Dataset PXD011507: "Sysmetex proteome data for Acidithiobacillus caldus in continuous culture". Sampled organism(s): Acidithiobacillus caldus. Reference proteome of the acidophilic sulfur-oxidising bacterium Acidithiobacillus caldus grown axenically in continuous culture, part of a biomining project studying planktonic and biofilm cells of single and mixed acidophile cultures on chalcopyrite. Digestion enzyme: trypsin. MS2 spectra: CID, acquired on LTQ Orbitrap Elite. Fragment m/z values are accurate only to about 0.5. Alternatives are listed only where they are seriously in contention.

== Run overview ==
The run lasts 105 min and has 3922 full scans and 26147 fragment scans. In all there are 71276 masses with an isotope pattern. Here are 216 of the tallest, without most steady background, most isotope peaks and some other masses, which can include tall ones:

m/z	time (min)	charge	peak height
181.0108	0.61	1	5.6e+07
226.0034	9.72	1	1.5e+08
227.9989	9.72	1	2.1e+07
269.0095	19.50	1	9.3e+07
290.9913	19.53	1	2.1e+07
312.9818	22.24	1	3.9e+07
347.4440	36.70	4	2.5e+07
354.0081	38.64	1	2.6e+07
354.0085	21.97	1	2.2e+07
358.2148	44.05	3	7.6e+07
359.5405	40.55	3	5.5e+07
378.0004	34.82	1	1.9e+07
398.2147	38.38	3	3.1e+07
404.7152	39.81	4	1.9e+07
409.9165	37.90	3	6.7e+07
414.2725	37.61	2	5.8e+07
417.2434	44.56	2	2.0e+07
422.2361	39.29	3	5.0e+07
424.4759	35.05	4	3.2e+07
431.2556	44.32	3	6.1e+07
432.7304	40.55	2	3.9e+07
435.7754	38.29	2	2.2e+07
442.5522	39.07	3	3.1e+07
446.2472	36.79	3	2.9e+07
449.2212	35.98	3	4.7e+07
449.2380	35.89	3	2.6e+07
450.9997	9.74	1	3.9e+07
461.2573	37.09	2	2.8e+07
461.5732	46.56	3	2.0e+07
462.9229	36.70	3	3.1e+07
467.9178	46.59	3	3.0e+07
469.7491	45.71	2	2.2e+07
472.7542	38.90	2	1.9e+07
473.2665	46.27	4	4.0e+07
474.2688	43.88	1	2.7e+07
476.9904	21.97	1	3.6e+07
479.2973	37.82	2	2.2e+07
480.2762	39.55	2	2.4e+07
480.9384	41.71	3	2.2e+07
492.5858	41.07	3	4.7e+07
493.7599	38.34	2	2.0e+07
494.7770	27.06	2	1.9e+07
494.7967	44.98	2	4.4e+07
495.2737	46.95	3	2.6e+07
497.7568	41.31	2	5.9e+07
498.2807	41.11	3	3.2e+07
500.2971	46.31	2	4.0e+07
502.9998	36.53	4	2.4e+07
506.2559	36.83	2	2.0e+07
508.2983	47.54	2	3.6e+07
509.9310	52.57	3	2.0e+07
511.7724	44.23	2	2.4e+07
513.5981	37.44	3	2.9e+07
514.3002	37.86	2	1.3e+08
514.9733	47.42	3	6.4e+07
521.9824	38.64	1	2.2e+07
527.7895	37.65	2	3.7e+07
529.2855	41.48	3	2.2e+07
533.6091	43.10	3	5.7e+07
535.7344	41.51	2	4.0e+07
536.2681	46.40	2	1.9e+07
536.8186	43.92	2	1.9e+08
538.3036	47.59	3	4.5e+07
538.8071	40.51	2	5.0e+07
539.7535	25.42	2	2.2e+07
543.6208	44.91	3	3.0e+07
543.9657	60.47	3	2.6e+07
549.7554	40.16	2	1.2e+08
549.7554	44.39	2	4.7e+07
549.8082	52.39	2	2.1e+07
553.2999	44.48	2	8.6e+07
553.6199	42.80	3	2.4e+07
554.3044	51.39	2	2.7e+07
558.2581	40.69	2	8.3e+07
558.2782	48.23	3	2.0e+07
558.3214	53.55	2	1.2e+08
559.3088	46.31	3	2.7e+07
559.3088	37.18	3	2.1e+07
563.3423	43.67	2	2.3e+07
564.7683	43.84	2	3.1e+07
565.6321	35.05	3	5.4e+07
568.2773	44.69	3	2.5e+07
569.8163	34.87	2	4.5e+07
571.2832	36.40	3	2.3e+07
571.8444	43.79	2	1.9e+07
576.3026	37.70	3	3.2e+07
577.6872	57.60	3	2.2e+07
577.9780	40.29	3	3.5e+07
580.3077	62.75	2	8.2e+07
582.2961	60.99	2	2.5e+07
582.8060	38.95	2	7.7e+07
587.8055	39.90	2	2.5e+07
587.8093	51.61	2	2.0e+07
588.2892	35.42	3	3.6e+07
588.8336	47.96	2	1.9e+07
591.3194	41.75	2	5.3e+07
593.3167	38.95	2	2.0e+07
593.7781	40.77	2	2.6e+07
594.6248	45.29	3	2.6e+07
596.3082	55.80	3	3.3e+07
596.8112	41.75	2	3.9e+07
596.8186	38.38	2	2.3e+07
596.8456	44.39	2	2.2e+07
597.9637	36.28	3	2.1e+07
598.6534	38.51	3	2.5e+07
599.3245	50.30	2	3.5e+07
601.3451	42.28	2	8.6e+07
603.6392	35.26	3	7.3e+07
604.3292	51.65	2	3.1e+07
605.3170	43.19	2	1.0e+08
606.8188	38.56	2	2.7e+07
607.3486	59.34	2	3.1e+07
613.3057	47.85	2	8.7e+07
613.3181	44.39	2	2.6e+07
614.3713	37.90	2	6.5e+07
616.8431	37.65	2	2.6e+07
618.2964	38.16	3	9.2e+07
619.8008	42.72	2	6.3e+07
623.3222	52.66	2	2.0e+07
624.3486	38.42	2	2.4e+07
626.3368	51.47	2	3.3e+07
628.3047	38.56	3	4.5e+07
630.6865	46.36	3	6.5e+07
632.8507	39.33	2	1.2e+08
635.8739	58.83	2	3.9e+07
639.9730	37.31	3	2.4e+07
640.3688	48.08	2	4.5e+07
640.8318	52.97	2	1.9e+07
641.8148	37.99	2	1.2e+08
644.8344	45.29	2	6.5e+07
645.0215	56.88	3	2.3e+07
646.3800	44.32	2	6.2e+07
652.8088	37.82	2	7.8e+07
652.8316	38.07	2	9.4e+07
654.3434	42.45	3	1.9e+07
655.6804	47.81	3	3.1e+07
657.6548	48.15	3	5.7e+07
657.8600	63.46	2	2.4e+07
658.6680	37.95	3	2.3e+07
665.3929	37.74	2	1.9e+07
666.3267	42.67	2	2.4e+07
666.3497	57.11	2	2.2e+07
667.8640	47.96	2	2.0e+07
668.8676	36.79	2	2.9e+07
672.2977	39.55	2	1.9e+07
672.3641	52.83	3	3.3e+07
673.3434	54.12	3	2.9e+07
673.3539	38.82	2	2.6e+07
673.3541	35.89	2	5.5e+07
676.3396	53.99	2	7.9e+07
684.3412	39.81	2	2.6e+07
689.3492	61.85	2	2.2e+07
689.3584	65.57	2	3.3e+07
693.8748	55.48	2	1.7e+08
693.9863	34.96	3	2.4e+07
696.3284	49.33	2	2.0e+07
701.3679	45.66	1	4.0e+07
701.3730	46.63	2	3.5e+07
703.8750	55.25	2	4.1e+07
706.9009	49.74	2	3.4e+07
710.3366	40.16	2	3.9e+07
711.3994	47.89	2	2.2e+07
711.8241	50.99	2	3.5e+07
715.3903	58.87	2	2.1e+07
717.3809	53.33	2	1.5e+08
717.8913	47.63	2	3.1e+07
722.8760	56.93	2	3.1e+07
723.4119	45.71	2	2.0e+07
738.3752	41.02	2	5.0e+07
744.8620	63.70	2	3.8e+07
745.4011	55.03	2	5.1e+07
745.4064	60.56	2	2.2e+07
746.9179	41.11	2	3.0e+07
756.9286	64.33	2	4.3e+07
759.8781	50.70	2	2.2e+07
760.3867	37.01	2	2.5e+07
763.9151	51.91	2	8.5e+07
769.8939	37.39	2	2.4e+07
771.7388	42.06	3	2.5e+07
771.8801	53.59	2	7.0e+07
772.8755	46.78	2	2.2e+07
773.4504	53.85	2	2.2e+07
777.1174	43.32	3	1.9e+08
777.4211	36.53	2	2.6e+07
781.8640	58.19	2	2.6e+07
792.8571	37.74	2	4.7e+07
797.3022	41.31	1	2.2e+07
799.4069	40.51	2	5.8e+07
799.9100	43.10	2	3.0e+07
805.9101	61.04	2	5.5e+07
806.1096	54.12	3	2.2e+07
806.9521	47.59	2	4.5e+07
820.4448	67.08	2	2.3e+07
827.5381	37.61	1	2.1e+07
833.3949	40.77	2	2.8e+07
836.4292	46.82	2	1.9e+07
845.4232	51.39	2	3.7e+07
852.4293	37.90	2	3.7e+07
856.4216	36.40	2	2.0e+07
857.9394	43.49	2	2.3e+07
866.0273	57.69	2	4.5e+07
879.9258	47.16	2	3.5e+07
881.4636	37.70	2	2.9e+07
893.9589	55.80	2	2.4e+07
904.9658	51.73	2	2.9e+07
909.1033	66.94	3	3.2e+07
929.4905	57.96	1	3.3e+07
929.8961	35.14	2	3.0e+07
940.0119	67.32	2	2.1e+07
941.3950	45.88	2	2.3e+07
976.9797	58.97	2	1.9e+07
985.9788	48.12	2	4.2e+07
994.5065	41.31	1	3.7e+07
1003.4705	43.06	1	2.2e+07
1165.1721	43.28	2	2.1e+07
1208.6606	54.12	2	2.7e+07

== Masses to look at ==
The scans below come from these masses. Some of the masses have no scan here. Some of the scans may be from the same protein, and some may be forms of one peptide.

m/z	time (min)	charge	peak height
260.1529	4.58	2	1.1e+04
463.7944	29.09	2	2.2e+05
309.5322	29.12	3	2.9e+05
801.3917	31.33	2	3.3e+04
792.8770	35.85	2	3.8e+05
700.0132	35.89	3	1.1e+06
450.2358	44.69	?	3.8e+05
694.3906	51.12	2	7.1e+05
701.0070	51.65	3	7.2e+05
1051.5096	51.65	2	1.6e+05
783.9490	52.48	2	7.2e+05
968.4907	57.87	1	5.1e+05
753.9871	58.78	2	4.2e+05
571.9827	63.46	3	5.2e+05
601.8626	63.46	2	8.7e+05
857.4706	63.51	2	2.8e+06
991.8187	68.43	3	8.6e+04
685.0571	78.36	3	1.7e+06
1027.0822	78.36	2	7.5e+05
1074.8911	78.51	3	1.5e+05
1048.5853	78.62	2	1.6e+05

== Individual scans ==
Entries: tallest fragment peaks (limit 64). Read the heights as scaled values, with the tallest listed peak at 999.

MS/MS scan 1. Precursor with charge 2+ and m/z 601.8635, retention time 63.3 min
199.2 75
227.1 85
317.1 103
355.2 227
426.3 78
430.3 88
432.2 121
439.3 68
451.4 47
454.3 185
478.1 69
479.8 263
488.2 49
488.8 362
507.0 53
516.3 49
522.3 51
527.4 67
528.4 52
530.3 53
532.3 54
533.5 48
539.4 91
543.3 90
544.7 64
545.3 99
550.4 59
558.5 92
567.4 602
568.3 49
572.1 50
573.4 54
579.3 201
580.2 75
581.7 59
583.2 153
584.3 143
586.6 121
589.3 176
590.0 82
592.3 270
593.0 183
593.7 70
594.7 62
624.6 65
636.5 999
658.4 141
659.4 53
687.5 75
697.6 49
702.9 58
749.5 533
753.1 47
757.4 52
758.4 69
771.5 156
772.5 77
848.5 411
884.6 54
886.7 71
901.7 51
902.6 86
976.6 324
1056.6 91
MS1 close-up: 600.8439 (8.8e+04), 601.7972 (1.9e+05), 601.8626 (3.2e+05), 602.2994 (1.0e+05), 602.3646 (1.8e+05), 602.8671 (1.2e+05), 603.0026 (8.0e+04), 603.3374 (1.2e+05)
Fragment ions:
m/z 199.2: a2
m/z 227.1: b2
m/z 317.1: y3
m/z 355.2: b3
m/z 426.3: a4
m/z 432.2: y4
m/z 454.3: b4
m/z 479.8: y9-H2O 2+
m/z 488.8: y9 2+
m/z 539.4: a5
m/z 545.3: y10 2+
m/z 550.4: b5-NH3
m/z 567.4: b5
m/z 568.3: b5 M+1
m/z 579.3: y5
m/z 580.2: y5 M+1
m/z 593.0: parent-H2O 2+
m/z 636.5: y6
m/z 749.5: y7
m/z 771.5: b7
m/z 772.5: b7 M+1
m/z 848.5: y8
m/z 976.6: y9
m/z 1056.6: b10
Possible peptides:
1. ILQVLGFDGLK (99%)
Source protein: Large ribosomal subunit assembly factor BipA (bipA, A0A1E7YPX7)

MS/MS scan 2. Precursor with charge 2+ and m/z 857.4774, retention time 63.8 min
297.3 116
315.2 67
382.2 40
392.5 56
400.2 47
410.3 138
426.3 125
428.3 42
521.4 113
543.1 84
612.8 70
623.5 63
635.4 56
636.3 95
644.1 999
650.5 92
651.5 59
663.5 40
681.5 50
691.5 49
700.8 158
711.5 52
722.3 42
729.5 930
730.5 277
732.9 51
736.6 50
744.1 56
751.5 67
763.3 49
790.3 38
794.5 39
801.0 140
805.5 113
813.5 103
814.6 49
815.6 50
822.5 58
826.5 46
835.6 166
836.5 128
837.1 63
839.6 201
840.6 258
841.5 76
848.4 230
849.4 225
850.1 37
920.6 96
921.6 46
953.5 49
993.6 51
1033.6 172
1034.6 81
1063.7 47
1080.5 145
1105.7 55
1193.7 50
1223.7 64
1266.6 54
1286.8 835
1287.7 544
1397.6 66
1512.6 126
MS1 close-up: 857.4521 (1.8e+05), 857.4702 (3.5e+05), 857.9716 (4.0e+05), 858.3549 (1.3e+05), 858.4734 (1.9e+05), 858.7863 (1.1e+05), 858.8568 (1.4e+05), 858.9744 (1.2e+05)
Fragment ions:
m/z 297.3: b3-H2O
m/z 315.2: b3
m/z 400.2: a4
m/z 410.3: b4-H2O
m/z 428.3: b4
m/z 521.4: y4
m/z 644.1: y12 2+
m/z 663.5: b7-H2O
m/z 681.5: b7
m/z 691.5: y6
m/z 700.8: y13 2+
m/z 744.1: y14 2+
m/z 794.5: b8
m/z 801.0: y15 2+
m/z 805.5: y7
m/z 848.4: parent-H2O 2+
m/z 920.6: y8
m/z 921.6: y8 M+1
m/z 1033.6: y9
m/z 1034.6: y9 M+1
m/z 1063.7: b11-NH3
m/z 1193.7: b12
m/z 1286.8: y12
m/z 1287.7: y12 M+1
Possible peptides:
1. INSIPGVLDNGIFAQR (90%)
Source protein: Ribose-5-phosphate isomerase A (rpiA, A0A1E7YMQ5)

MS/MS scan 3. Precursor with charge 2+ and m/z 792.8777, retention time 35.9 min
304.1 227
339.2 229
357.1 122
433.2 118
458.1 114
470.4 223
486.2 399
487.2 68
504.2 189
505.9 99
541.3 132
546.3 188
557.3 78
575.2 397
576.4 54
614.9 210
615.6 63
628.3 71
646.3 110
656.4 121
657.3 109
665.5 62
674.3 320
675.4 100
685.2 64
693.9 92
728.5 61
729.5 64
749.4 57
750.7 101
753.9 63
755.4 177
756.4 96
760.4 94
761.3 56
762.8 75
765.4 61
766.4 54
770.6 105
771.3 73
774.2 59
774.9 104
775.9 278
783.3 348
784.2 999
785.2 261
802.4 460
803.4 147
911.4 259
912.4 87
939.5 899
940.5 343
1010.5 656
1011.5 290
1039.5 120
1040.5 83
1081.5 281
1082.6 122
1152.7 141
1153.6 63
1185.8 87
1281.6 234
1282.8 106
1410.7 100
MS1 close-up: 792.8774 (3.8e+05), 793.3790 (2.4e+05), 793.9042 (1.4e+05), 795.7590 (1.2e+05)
Fragment ions:
m/z 304.1: y2
m/z 339.2: b4-H2O
m/z 357.1: b4
m/z 433.2: y3
m/z 470.4: y7 2+
m/z 486.2: b5-H2O
m/z 504.2: b5
m/z 505.9: y8 2+
m/z 541.3: y9 2+
m/z 546.3: y4
m/z 557.3: b6-H2O
m/z 575.2: b6
m/z 576.4: b6 M+1
m/z 614.9: y10 2+
m/z 628.3: b7-H2O
m/z 646.3: b7
m/z 656.4: y5-H2O or y11-H2O 2+
m/z 665.5: y11 2+
m/z 674.3: y5
m/z 675.4: y5 M+1
m/z 693.9: y12 2+
m/z 728.5: y13-H2O 2+
m/z 755.4: a8
m/z 765.4: b8-H2O
m/z 783.3: b8
m/z 784.2: parent-H2O 2+
m/z 802.4: y6
m/z 803.4: y6 M+1
m/z 911.4: b9
m/z 912.4: b9 M+1
m/z 939.5: y7
m/z 940.5: y7 M+1
m/z 1010.5: y8
m/z 1011.5: y8 M+1
m/z 1039.5: b10
m/z 1040.5: b10 M+1
m/z 1081.5: y9
m/z 1082.6: y9 M+1
m/z 1281.6: b12
m/z 1410.7: b13
Possible peptides:
1. [Gln->pyro-Glu]-QSGTFAAHQQLEER (99%)
Source protein: Large ribosomal subunit assembly factor BipA (bipA, A0A1E7YPX7)

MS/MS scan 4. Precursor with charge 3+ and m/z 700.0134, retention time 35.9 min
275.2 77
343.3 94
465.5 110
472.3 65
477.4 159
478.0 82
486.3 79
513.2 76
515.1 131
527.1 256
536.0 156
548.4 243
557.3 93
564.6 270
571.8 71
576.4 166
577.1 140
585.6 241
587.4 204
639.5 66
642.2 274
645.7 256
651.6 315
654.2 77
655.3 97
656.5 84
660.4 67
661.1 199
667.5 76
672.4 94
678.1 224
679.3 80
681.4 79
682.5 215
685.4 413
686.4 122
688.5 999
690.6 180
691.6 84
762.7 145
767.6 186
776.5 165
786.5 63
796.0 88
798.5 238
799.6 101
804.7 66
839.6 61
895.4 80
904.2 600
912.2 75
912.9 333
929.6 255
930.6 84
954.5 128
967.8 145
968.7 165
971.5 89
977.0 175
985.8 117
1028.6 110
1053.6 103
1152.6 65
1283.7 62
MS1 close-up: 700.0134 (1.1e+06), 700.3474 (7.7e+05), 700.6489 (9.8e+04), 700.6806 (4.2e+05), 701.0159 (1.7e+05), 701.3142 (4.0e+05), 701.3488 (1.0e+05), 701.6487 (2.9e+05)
Fragment ions:
m/z 275.2: y2
m/z 343.3: y6 2+
m/z 465.5: y8 2+
m/z 486.3: b9 2+
m/z 515.1: y9 2+
m/z 536.0: b10 2+
m/z 548.4: y5
m/z 557.3: b5-NH3
m/z 564.6: y10 2+
m/z 576.4: b11-H2O 2+
m/z 585.6: b11 2+
m/z 667.5: y6-H2O
m/z 685.4: y6
m/z 686.4: y6 M+1
m/z 798.5: y7
m/z 799.6: y7 M+1
m/z 804.7: b15 2+
m/z 912.9: b17 2+
m/z 929.6: y8
m/z 930.6: y8 M+1
m/z 971.5: b9
m/z 985.8: y18 2+
m/z 1028.6: y9
m/z 1152.6: b11-NH3
m/z 1283.7: b12-NH3
Possible peptides:
1. QGTMRPGQDVVMIHGSEQK (99%)
Source protein: Large ribosomal subunit assembly factor BipA (bipA, A0A1E7YPX7)

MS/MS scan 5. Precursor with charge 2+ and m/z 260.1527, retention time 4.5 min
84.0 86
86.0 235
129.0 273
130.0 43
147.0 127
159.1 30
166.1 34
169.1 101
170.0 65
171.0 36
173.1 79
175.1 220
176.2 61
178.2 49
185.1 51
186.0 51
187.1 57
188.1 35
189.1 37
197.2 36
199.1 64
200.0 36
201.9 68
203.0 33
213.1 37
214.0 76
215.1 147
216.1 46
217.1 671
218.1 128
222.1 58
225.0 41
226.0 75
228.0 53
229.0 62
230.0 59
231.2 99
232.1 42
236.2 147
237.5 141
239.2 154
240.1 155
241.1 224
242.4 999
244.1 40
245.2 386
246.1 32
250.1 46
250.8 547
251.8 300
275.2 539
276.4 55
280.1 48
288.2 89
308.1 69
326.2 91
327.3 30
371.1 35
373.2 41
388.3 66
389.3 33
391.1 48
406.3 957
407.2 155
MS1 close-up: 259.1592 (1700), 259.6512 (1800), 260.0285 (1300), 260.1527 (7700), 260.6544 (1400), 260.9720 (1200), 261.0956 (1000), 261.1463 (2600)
Fragment ions: none made
Possible peptides: no confident match

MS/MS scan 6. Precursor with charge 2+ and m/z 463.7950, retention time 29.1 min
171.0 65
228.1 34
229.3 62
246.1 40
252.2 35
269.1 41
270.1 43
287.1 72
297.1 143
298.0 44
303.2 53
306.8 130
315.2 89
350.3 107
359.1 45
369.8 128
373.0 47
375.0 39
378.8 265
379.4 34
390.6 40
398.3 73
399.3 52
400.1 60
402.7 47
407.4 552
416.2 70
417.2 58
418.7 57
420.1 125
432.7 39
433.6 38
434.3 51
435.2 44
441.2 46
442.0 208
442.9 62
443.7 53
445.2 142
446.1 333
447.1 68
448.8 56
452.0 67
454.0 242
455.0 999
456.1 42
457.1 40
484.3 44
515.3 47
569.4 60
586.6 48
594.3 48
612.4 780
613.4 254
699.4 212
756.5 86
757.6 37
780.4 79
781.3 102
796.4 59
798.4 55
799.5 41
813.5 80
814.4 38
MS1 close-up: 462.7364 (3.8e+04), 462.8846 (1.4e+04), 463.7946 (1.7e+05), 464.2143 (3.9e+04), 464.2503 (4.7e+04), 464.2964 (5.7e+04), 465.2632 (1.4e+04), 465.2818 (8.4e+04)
Fragment ions:
m/z 171.0: b2
m/z 228.1: b3
m/z 297.1: b4-H2O
m/z 303.2: y2
m/z 306.8: y5 2+
m/z 315.2: b4
m/z 350.3: y6 2+
m/z 369.8: y7-H2O 2+
m/z 378.8: y7 2+
m/z 407.4: y8 2+
m/z 416.2: y3
m/z 455.0: parent-H2O 2+
m/z 515.3: y4
m/z 612.4: y5
m/z 613.4: y5 M+1
m/z 699.4: y6
m/z 756.5: y7
m/z 757.6: y7 M+1
m/z 780.4: b8
m/z 796.4: y8-NH3
m/z 813.5: y8
m/z 814.4: y8 M+1
Possible peptides:
1. LGGSPVLRK (99%)
Source protein: Ribose-5-phosphate isomerase A (rpiA, A0A1E7YMQ5)

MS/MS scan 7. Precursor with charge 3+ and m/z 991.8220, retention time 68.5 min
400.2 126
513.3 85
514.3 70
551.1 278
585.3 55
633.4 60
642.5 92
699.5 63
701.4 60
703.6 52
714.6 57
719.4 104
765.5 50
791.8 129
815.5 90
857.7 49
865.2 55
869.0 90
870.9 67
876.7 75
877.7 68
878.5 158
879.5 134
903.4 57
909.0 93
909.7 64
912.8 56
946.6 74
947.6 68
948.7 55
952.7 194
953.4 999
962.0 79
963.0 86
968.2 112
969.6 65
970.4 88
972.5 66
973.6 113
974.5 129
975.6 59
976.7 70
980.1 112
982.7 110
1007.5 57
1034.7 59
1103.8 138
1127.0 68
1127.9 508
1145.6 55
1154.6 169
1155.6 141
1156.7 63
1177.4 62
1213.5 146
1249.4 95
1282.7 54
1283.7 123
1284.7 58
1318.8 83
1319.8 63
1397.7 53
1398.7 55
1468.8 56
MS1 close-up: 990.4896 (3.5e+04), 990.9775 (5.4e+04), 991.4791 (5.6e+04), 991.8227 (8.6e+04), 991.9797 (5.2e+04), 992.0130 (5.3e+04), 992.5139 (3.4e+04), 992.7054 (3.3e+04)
Fragment ions: none made
Possible peptides: unidentified

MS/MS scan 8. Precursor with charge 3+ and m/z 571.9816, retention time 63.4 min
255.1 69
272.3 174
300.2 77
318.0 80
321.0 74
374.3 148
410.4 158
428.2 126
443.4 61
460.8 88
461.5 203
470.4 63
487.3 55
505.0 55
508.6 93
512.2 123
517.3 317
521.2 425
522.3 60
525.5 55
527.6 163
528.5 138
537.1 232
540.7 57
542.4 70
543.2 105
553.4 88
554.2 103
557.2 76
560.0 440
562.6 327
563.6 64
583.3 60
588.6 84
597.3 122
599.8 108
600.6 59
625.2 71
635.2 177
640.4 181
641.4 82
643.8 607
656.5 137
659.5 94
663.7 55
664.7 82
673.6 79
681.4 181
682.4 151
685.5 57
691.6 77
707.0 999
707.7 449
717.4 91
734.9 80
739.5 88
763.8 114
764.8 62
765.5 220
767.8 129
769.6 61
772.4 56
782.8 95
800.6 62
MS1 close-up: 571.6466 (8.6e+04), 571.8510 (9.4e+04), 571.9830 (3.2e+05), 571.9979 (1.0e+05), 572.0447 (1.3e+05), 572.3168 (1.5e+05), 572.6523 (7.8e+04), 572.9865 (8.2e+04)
The same neutral mass as scan 2, in a different charge state and at about the same time. The peaks in common include scan 2's b4, b7, y4 and y12 2+.
Fragment ions:
m/z 374.3: y3
m/z 428.2: b4
m/z 460.8: y8 2+
m/z 512.2: b10 2+
m/z 517.3: y9 2+
m/z 521.2: y4
m/z 522.3: y4 M+1
m/z 525.5: b5
m/z 597.3: b12 2+
m/z 643.8: y12 2+
m/z 681.4: b7
Possible peptides:
1. INSIPGVLDNGIFAQR (99%)
Source protein: Ribose-5-phosphate isomerase A (rpiA, A0A1E7YMQ5)

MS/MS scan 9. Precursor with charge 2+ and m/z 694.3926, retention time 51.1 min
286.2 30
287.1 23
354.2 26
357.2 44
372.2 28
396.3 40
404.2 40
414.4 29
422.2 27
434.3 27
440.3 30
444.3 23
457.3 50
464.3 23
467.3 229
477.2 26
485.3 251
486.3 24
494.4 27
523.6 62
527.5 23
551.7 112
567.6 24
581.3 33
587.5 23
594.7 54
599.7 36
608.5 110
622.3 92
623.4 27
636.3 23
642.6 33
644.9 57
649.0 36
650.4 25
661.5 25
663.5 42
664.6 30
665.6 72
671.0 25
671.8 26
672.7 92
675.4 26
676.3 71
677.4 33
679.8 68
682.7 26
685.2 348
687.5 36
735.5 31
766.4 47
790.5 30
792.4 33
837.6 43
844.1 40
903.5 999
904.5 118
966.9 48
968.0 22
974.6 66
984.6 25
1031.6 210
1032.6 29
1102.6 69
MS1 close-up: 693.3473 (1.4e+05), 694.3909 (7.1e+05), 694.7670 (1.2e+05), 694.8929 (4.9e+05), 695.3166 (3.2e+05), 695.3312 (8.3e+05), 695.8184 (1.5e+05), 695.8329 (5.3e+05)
Fragment ions:
m/z 286.2: b3
m/z 357.2: b4
m/z 396.3: b5-H2O
m/z 404.2: y3
m/z 457.3: a6
m/z 467.3: b6-H2O
m/z 485.3: b6
m/z 486.3: b6 M+1
m/z 551.7: y11 2+
m/z 608.5: y12 2+
m/z 622.3: y5
m/z 623.4: y5 M+1
m/z 685.2: parent-H2O 2+
m/z 735.5: y6
m/z 766.4: b9
m/z 837.6: b10
m/z 903.5: y8
m/z 904.5: y8 M+1
m/z 974.6: y9
m/z 984.6: b11
m/z 1031.6: y10
m/z 1032.6: y10 M+1
m/z 1102.6: y11
Possible peptides:
1. TALAGAPALAFQTR (99%)
Source protein: Adenylyl-sulfate kinase (cysC, A0A1E7YLR1)

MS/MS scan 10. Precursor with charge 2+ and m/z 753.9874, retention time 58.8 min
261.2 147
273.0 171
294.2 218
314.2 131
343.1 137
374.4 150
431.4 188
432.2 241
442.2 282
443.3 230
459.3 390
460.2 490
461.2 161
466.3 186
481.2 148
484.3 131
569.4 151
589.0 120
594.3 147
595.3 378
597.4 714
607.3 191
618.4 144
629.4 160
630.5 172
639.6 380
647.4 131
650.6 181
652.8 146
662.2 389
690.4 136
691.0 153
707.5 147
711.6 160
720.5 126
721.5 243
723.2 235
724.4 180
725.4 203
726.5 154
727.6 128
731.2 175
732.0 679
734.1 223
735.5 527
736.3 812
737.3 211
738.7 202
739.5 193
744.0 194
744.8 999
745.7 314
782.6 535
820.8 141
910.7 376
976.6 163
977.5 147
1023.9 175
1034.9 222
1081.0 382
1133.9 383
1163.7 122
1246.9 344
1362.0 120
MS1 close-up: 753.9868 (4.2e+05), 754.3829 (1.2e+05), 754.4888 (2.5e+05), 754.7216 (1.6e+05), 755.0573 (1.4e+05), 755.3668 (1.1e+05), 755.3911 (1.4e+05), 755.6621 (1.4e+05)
Fragment ions:
m/z 261.2: y2
m/z 314.2: b3
m/z 374.4: y3
m/z 466.3: b5-H2O
m/z 484.3: b5
m/z 569.4: a6
m/z 597.4: b6
m/z 662.2: y12 2+
m/z 707.5: b7-H2O
m/z 725.4: b7
m/z 744.8: parent-H2O 2+
m/z 782.6: y7
m/z 910.7: y8
m/z 1023.9: y9
m/z 1034.9: b10
m/z 1081.0: y10
m/z 1133.9: b11
m/z 1246.9: b12
Possible peptides:
1. ALELGLKPIVVINK (99%)
Source protein: Large ribosomal subunit assembly factor BipA (bipA, A0A1E7YPX7)

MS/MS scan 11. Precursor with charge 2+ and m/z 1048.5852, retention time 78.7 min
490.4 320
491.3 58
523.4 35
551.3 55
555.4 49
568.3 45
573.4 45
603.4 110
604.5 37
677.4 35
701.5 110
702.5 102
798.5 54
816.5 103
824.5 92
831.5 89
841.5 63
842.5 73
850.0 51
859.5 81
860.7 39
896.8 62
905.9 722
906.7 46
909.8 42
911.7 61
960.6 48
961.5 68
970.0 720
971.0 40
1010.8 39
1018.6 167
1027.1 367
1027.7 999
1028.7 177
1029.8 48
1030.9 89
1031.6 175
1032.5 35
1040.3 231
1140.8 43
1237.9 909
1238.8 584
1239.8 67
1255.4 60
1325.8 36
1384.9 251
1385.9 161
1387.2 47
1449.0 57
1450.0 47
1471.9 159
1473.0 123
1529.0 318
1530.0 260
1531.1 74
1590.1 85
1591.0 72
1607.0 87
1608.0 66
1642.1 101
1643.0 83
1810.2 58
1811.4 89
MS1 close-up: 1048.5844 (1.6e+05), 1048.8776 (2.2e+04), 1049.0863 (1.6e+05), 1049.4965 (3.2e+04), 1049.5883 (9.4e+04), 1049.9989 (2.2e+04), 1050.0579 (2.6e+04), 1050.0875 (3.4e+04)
Fragment ions:
m/z 490.4: y4
m/z 491.3: y4 M+1
m/z 551.3: b5-NH3
m/z 568.3: b5
m/z 603.4: y5
m/z 604.5: y5 M+1
m/z 702.5: y6
m/z 831.5: y7
m/z 841.5: b8-H2O
m/z 842.5: b8-NH3
m/z 859.5: b8
m/z 860.7: b8 M+1
m/z 905.9: y17 2+
m/z 960.6: y18-H2O 2+
m/z 970.0: y18 2+
m/z 1027.7: y9
m/z 1028.7: y9 M+1
m/z 1140.8: y10
m/z 1237.9: y11
m/z 1238.8: y11 M+1
m/z 1384.9: y12
m/z 1385.9: y12 M+1
m/z 1471.9: y13
m/z 1473.0: y13 M+1
m/z 1529.0: y14
m/z 1530.0: y14 M+1
m/z 1607.0: b15
m/z 1608.0: b15 M+1
m/z 1642.1: y15
m/z 1643.0: y15 M+1
m/z 1810.2: y17
Possible peptides:
1. [Carbamyl]-DKPALGSFPLPVEVIPFAR (85%)
Source protein: Ribose-5-phosphate isomerase A (rpiA, A0A1E7YMQ5)

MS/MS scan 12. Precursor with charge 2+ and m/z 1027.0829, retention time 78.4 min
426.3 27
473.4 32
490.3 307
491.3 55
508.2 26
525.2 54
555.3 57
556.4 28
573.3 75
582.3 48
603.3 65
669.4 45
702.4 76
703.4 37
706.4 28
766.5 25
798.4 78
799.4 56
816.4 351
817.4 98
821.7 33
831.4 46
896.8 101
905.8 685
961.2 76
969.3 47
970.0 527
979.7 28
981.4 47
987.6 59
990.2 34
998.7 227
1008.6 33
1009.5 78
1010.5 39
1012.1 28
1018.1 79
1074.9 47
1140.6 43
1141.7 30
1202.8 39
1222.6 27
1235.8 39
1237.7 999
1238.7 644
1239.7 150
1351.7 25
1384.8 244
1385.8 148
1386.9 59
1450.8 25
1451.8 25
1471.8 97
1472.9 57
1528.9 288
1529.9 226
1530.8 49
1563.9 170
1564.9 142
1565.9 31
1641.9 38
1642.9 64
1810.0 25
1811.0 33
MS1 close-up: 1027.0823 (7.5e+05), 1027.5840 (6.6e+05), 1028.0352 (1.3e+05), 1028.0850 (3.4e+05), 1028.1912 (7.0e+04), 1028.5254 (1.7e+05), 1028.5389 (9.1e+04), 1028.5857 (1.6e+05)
Compared with scan 11, the neutral mass is about 43.00 Da lighter. Recurring here: scan 11's y11, y12, y13, y14, y15, y17, y17 2+ and y18 2+. Moved by the same mass: scan 11's b5 to 525.2, b8 to 816.4, b15 to 1563.9.
Fragment ions:
m/z 490.3: y4
m/z 491.3: y4 M+1
m/z 508.2: b5-NH3
m/z 525.2: b5
m/z 582.3: b6
m/z 603.3: y5
m/z 669.4: b7
m/z 702.4: y6
m/z 703.4: y6 M+1
m/z 798.4: b8-H2O
m/z 816.4: b8
m/z 817.4: b8 M+1
m/z 831.4: y7
m/z 905.8: y17 2+
m/z 970.0: y18 2+
m/z 1008.6: b10-H2O
m/z 1018.1: parent-H2O 2+
m/z 1140.6: y10
m/z 1141.7: y10 M+1
m/z 1222.6: b12
m/z 1237.7: y11
m/z 1238.7: y11 M+1
m/z 1351.7: b13
m/z 1384.8: y12
m/z 1385.8: y12 M+1
m/z 1450.8: b14
m/z 1451.8: b14 M+1
m/z 1471.8: y13
m/z 1472.9: y13 M+1
m/z 1528.9: y14
m/z 1529.9: y14 M+1
m/z 1563.9: b15
m/z 1564.9: b15 M+1
m/z 1641.9: y15
m/z 1642.9: b16-H2O
m/z 1810.0: y17
m/z 1811.0: y17 M+1
Possible peptides:
1. DKPALGSFPLPVEVIPFAR (99%)
Source protein: Ribose-5-phosphate isomerase A (rpiA, A0A1E7YMQ5)

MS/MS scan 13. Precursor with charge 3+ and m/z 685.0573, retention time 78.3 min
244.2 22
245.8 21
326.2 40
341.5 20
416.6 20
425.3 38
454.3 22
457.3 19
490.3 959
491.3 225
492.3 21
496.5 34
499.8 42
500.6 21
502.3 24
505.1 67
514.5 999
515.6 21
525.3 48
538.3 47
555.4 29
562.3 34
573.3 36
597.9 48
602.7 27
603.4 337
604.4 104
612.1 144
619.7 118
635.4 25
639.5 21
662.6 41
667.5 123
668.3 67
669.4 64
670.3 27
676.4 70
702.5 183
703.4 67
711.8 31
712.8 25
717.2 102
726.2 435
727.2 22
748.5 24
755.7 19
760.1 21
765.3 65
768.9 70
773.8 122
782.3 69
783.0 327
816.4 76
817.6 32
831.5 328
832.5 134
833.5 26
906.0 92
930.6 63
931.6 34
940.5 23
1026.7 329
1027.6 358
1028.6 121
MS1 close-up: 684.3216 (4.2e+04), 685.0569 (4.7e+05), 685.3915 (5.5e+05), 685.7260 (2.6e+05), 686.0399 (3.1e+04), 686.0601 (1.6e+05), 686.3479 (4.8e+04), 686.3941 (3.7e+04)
The same neutral mass as scan 12, at another charge and at about the same time. Recurring here: that scan's b5, b8, y4, y5, y6, y7 and y17 2+.
Fragment ions:
m/z 244.2: b2
m/z 490.3: y4
m/z 491.3: y4 M+1
m/z 514.5: y9 2+
m/z 525.3: b5
m/z 603.4: y5
m/z 604.4: y5 M+1
m/z 612.1: b12 2+
m/z 619.7: y11 2+
m/z 667.5: b13-H2O 2+
m/z 676.4: b13 2+
m/z 702.5: y6
m/z 703.4: y6 M+1
m/z 717.2: b14-H2O 2+
m/z 726.2: b14 2+
m/z 773.8: b15-H2O 2+
m/z 816.4: b8
m/z 817.6: b8 M+1
m/z 831.5: y7
m/z 832.5: y7 M+1
m/z 906.0: y17 2+
m/z 930.6: y8
m/z 931.6: y8 M+1
m/z 1026.7: b10
m/z 1027.6: y9
m/z 1028.6: y9 M+1
Possible peptides:
1. DKPALGSFPLPVEVIPFAR (99%)
Source protein: Ribose-5-phosphate isomerase A (rpiA, A0A1E7YMQ5)

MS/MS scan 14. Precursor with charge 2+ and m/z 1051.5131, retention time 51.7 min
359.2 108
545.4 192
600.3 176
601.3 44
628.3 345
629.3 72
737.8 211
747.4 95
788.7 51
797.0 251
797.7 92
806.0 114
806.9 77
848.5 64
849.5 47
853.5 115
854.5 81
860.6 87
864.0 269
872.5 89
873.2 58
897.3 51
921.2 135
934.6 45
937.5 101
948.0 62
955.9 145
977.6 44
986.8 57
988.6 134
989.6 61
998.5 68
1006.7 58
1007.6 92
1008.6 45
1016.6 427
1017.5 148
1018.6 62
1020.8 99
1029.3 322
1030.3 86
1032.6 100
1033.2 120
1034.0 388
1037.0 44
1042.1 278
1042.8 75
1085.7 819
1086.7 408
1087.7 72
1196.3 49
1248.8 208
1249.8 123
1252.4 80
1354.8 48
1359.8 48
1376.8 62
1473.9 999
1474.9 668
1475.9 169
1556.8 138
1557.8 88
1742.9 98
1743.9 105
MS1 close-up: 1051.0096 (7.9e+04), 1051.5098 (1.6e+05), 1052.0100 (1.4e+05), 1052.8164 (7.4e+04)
Fragment ions:
m/z 359.2: y3 or b3-NH3
m/z 545.4: y5
m/z 600.3: a5
m/z 628.3: b5
m/z 629.3: b5 M+1
m/z 737.8: y13 2+
m/z 747.4: y7
m/z 797.0: y14-H2O 2+
m/z 806.0: y14 2+
m/z 853.5: b7
m/z 854.5: b7 M+1
m/z 860.6: y8
m/z 921.2: y16 2+
m/z 977.6: y17 2+
m/z 988.6: y9 or a8
m/z 998.5: b8-H2O
m/z 1016.6: b8
m/z 1017.5: b8 M+1
m/z 1042.1: parent-H2O 2+
m/z 1085.7: y10
m/z 1086.7: y10 M+1
m/z 1248.8: y11
m/z 1249.8: y11 M+1
m/z 1354.8: b11
m/z 1359.8: y12-NH3
m/z 1376.8: y12
m/z 1473.9: y13
m/z 1474.9: y13 M+1
m/z 1556.8: b13
m/z 1557.8: b13 M+1
m/z 1742.9: b15
m/z 1743.9: b15 M+1
Possible peptides:
1. FLDDHPQYPQLSDADIAR at M+1 (99%)
Source protein: Phosphatase (BAE27_02635, A0A1E7YXI8)

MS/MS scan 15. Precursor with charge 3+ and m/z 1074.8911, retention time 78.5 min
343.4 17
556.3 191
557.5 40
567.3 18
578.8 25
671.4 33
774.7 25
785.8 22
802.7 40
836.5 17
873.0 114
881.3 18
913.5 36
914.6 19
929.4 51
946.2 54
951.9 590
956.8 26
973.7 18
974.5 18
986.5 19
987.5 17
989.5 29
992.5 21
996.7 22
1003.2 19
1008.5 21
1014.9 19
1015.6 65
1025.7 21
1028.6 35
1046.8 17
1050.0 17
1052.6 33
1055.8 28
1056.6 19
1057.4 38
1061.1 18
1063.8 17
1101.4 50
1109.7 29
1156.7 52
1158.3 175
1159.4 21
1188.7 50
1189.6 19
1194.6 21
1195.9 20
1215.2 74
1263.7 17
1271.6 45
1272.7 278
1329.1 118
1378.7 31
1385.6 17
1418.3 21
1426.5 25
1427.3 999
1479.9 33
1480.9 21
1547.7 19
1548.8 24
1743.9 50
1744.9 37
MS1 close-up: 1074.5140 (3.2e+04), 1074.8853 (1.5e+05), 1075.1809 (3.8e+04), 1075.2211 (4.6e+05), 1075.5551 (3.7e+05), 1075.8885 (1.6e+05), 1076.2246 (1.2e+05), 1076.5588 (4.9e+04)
Fragment ions:
m/z 556.3: y4
m/z 557.5: y4 M+1
m/z 578.8: y10 2+
m/z 671.4: y5
m/z 913.5: y7
m/z 914.6: y7 M+1
m/z 951.9: y26 3+
m/z 1028.6: y8
m/z 1101.4: y20 2+
m/z 1156.7: y10
m/z 1158.3: y21 2+
m/z 1194.6: b12
m/z 1271.6: y11
m/z 1329.1: y24 2+
m/z 1479.9: b15
m/z 1480.9: b15 M+1
m/z 1547.7: y13
m/z 1743.9: y15
m/z 1744.9: y15 M+1
Possible peptides:
1. SLGLPVLDLNATGDIPVYIDGADEIDPHFR (99%)
Source protein: Ribose-5-phosphate isomerase A (rpiA, A0A1E7YMQ5)

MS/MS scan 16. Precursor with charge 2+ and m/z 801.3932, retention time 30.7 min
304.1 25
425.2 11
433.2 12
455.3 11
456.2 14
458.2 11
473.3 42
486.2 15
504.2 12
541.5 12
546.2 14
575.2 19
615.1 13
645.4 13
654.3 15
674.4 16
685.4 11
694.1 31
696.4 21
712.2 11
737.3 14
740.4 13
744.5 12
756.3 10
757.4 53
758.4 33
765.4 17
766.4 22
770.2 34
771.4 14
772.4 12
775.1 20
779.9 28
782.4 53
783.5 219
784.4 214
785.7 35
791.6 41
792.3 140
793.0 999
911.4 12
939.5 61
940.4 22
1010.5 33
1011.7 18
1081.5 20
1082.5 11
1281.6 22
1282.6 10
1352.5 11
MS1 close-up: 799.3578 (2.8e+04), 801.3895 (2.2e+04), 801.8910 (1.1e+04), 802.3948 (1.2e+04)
Relative to scan 3, this peptide measures about 17.03 Da heavier. Recurring here: that scan's y2, y7, y8, y9 and y12 2+.
Fragment ions:
m/z 304.1: y2
m/z 694.1: y12 2+
m/z 782.4: b8-H2O
m/z 783.5: b8-NH3
m/z 792.3: parent-H2O 2+
m/z 939.5: y7
m/z 940.4: y7 M+1
m/z 1010.5: y8
m/z 1011.7: y8 M+1
m/z 1081.5: y9
m/z 1082.5: y9 M+1
m/z 1281.6: b12-NH3
m/z 1282.6: b12-NH3 M+1
Possible peptides:
1. QSGTFAAHQQLEER (99%)
Source protein: Large ribosomal subunit assembly factor BipA (bipA, A0A1E7YPX7)

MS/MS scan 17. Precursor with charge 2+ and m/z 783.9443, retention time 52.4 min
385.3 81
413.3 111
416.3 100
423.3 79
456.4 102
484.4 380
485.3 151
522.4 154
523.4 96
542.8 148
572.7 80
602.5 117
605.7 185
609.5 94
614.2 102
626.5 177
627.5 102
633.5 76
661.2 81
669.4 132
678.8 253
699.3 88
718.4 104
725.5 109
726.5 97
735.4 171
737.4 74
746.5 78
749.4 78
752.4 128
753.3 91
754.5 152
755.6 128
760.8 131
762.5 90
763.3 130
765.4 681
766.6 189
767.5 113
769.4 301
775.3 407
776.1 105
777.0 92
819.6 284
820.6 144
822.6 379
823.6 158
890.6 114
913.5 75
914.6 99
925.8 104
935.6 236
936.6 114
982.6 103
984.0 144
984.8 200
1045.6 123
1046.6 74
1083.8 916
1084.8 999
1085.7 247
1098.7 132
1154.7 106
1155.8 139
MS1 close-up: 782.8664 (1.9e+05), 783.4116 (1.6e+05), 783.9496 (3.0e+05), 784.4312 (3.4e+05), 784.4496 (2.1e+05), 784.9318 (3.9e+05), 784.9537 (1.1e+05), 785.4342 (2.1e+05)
Fragment ions: none made
Possible peptides: unknown

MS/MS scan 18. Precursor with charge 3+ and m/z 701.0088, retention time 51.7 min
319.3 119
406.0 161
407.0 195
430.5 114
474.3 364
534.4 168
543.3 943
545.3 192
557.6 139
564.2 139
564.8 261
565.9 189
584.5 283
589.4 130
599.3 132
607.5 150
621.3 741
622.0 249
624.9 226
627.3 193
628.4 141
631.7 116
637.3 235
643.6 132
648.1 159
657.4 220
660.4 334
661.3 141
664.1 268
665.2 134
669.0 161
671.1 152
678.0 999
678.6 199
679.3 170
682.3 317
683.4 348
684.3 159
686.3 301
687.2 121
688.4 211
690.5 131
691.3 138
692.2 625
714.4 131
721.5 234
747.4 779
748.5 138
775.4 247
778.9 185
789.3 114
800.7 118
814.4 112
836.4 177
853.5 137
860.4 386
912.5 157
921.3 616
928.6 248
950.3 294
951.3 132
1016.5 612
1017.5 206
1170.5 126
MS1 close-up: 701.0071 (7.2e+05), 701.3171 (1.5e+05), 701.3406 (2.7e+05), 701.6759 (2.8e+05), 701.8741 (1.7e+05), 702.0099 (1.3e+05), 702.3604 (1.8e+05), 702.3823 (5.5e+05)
Fragment ions:
m/z 474.3: y4
m/z 543.3: y10 2+
m/z 545.3: y5
m/z 557.6: b9 2+
m/z 621.3: b10 2+
m/z 624.9: y11 2+
m/z 660.4: y6
m/z 661.3: y6 M+1
m/z 669.0: b11-H2O 2+
m/z 678.0: b11 2+
m/z 721.5: b12 2+
m/z 747.4: y7
m/z 748.5: y7 M+1
m/z 778.9: b13 2+
m/z 814.4: b14 2+
m/z 853.5: b7
m/z 860.4: y8
m/z 921.3: y16 2+
m/z 928.6: b16 2+
m/z 1016.5: b8
m/z 1017.5: b8 M+1
Possible peptides:
1. FLDDHPQYPQLSDADIAR (99%)
Source protein: Phosphatase (BAE27_02635, A0A1E7YXI8)

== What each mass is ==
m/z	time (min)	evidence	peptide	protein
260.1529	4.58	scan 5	not assigned	-
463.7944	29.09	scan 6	LGGSPVLRK	rpiA
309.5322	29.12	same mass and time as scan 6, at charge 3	LGGSPVLRK	rpiA
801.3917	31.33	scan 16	QSGTFAAHQQLEER	bipA
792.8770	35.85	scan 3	[Gln->pyro-Glu]-QSGTFAAHQQLEER	bipA
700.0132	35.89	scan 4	QGTMRPGQDVVMIHGSEQK	bipA
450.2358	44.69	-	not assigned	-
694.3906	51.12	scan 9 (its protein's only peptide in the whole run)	TALAGAPALAFQTR	cysC (rests on one peptide)
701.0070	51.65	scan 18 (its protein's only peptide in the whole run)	FLDDHPQYPQLSDADIAR	Phosphatase (A0A1E7YXI8) (rests on one peptide)
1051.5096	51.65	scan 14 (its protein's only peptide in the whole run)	FLDDHPQYPQLSDADIAR at M+1	Phosphatase (A0A1E7YXI8) (rests on one peptide)
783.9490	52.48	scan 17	not assigned	-
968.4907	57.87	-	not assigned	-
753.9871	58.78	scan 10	ALELGLKPIVVINK	bipA
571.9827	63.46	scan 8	INSIPGVLDNGIFAQR	rpiA
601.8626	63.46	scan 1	ILQVLGFDGLK	bipA
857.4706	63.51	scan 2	INSIPGVLDNGIFAQR	rpiA
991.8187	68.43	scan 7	not assigned	-
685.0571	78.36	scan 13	DKPALGSFPLPVEVIPFAR	rpiA
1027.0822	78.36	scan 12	DKPALGSFPLPVEVIPFAR	rpiA
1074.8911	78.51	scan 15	SLGLPVLDLNATGDIPVYIDGADEIDPHFR	rpiA
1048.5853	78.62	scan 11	[Carbamyl]-DKPALGSFPLPVEVIPFAR	rpiA

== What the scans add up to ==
- Scans 1, 3, 4, 10 and 16: 4 peptides of Large ribosomal subunit assembly factor BipA (bipA, A0A1E7YPX7). These scans cover residues 28-41, 116-129, 228-246 and 252-262 of its 605 residues.
- Scans 2, 6, 8, 11, 12, 13 and 15: 4 peptides of Ribose-5-phosphate isomerase A (rpiA, A0A1E7YMQ5). These scans cover residues 62-91, 122-140, 150-158 and 186-201 of its 223 residues.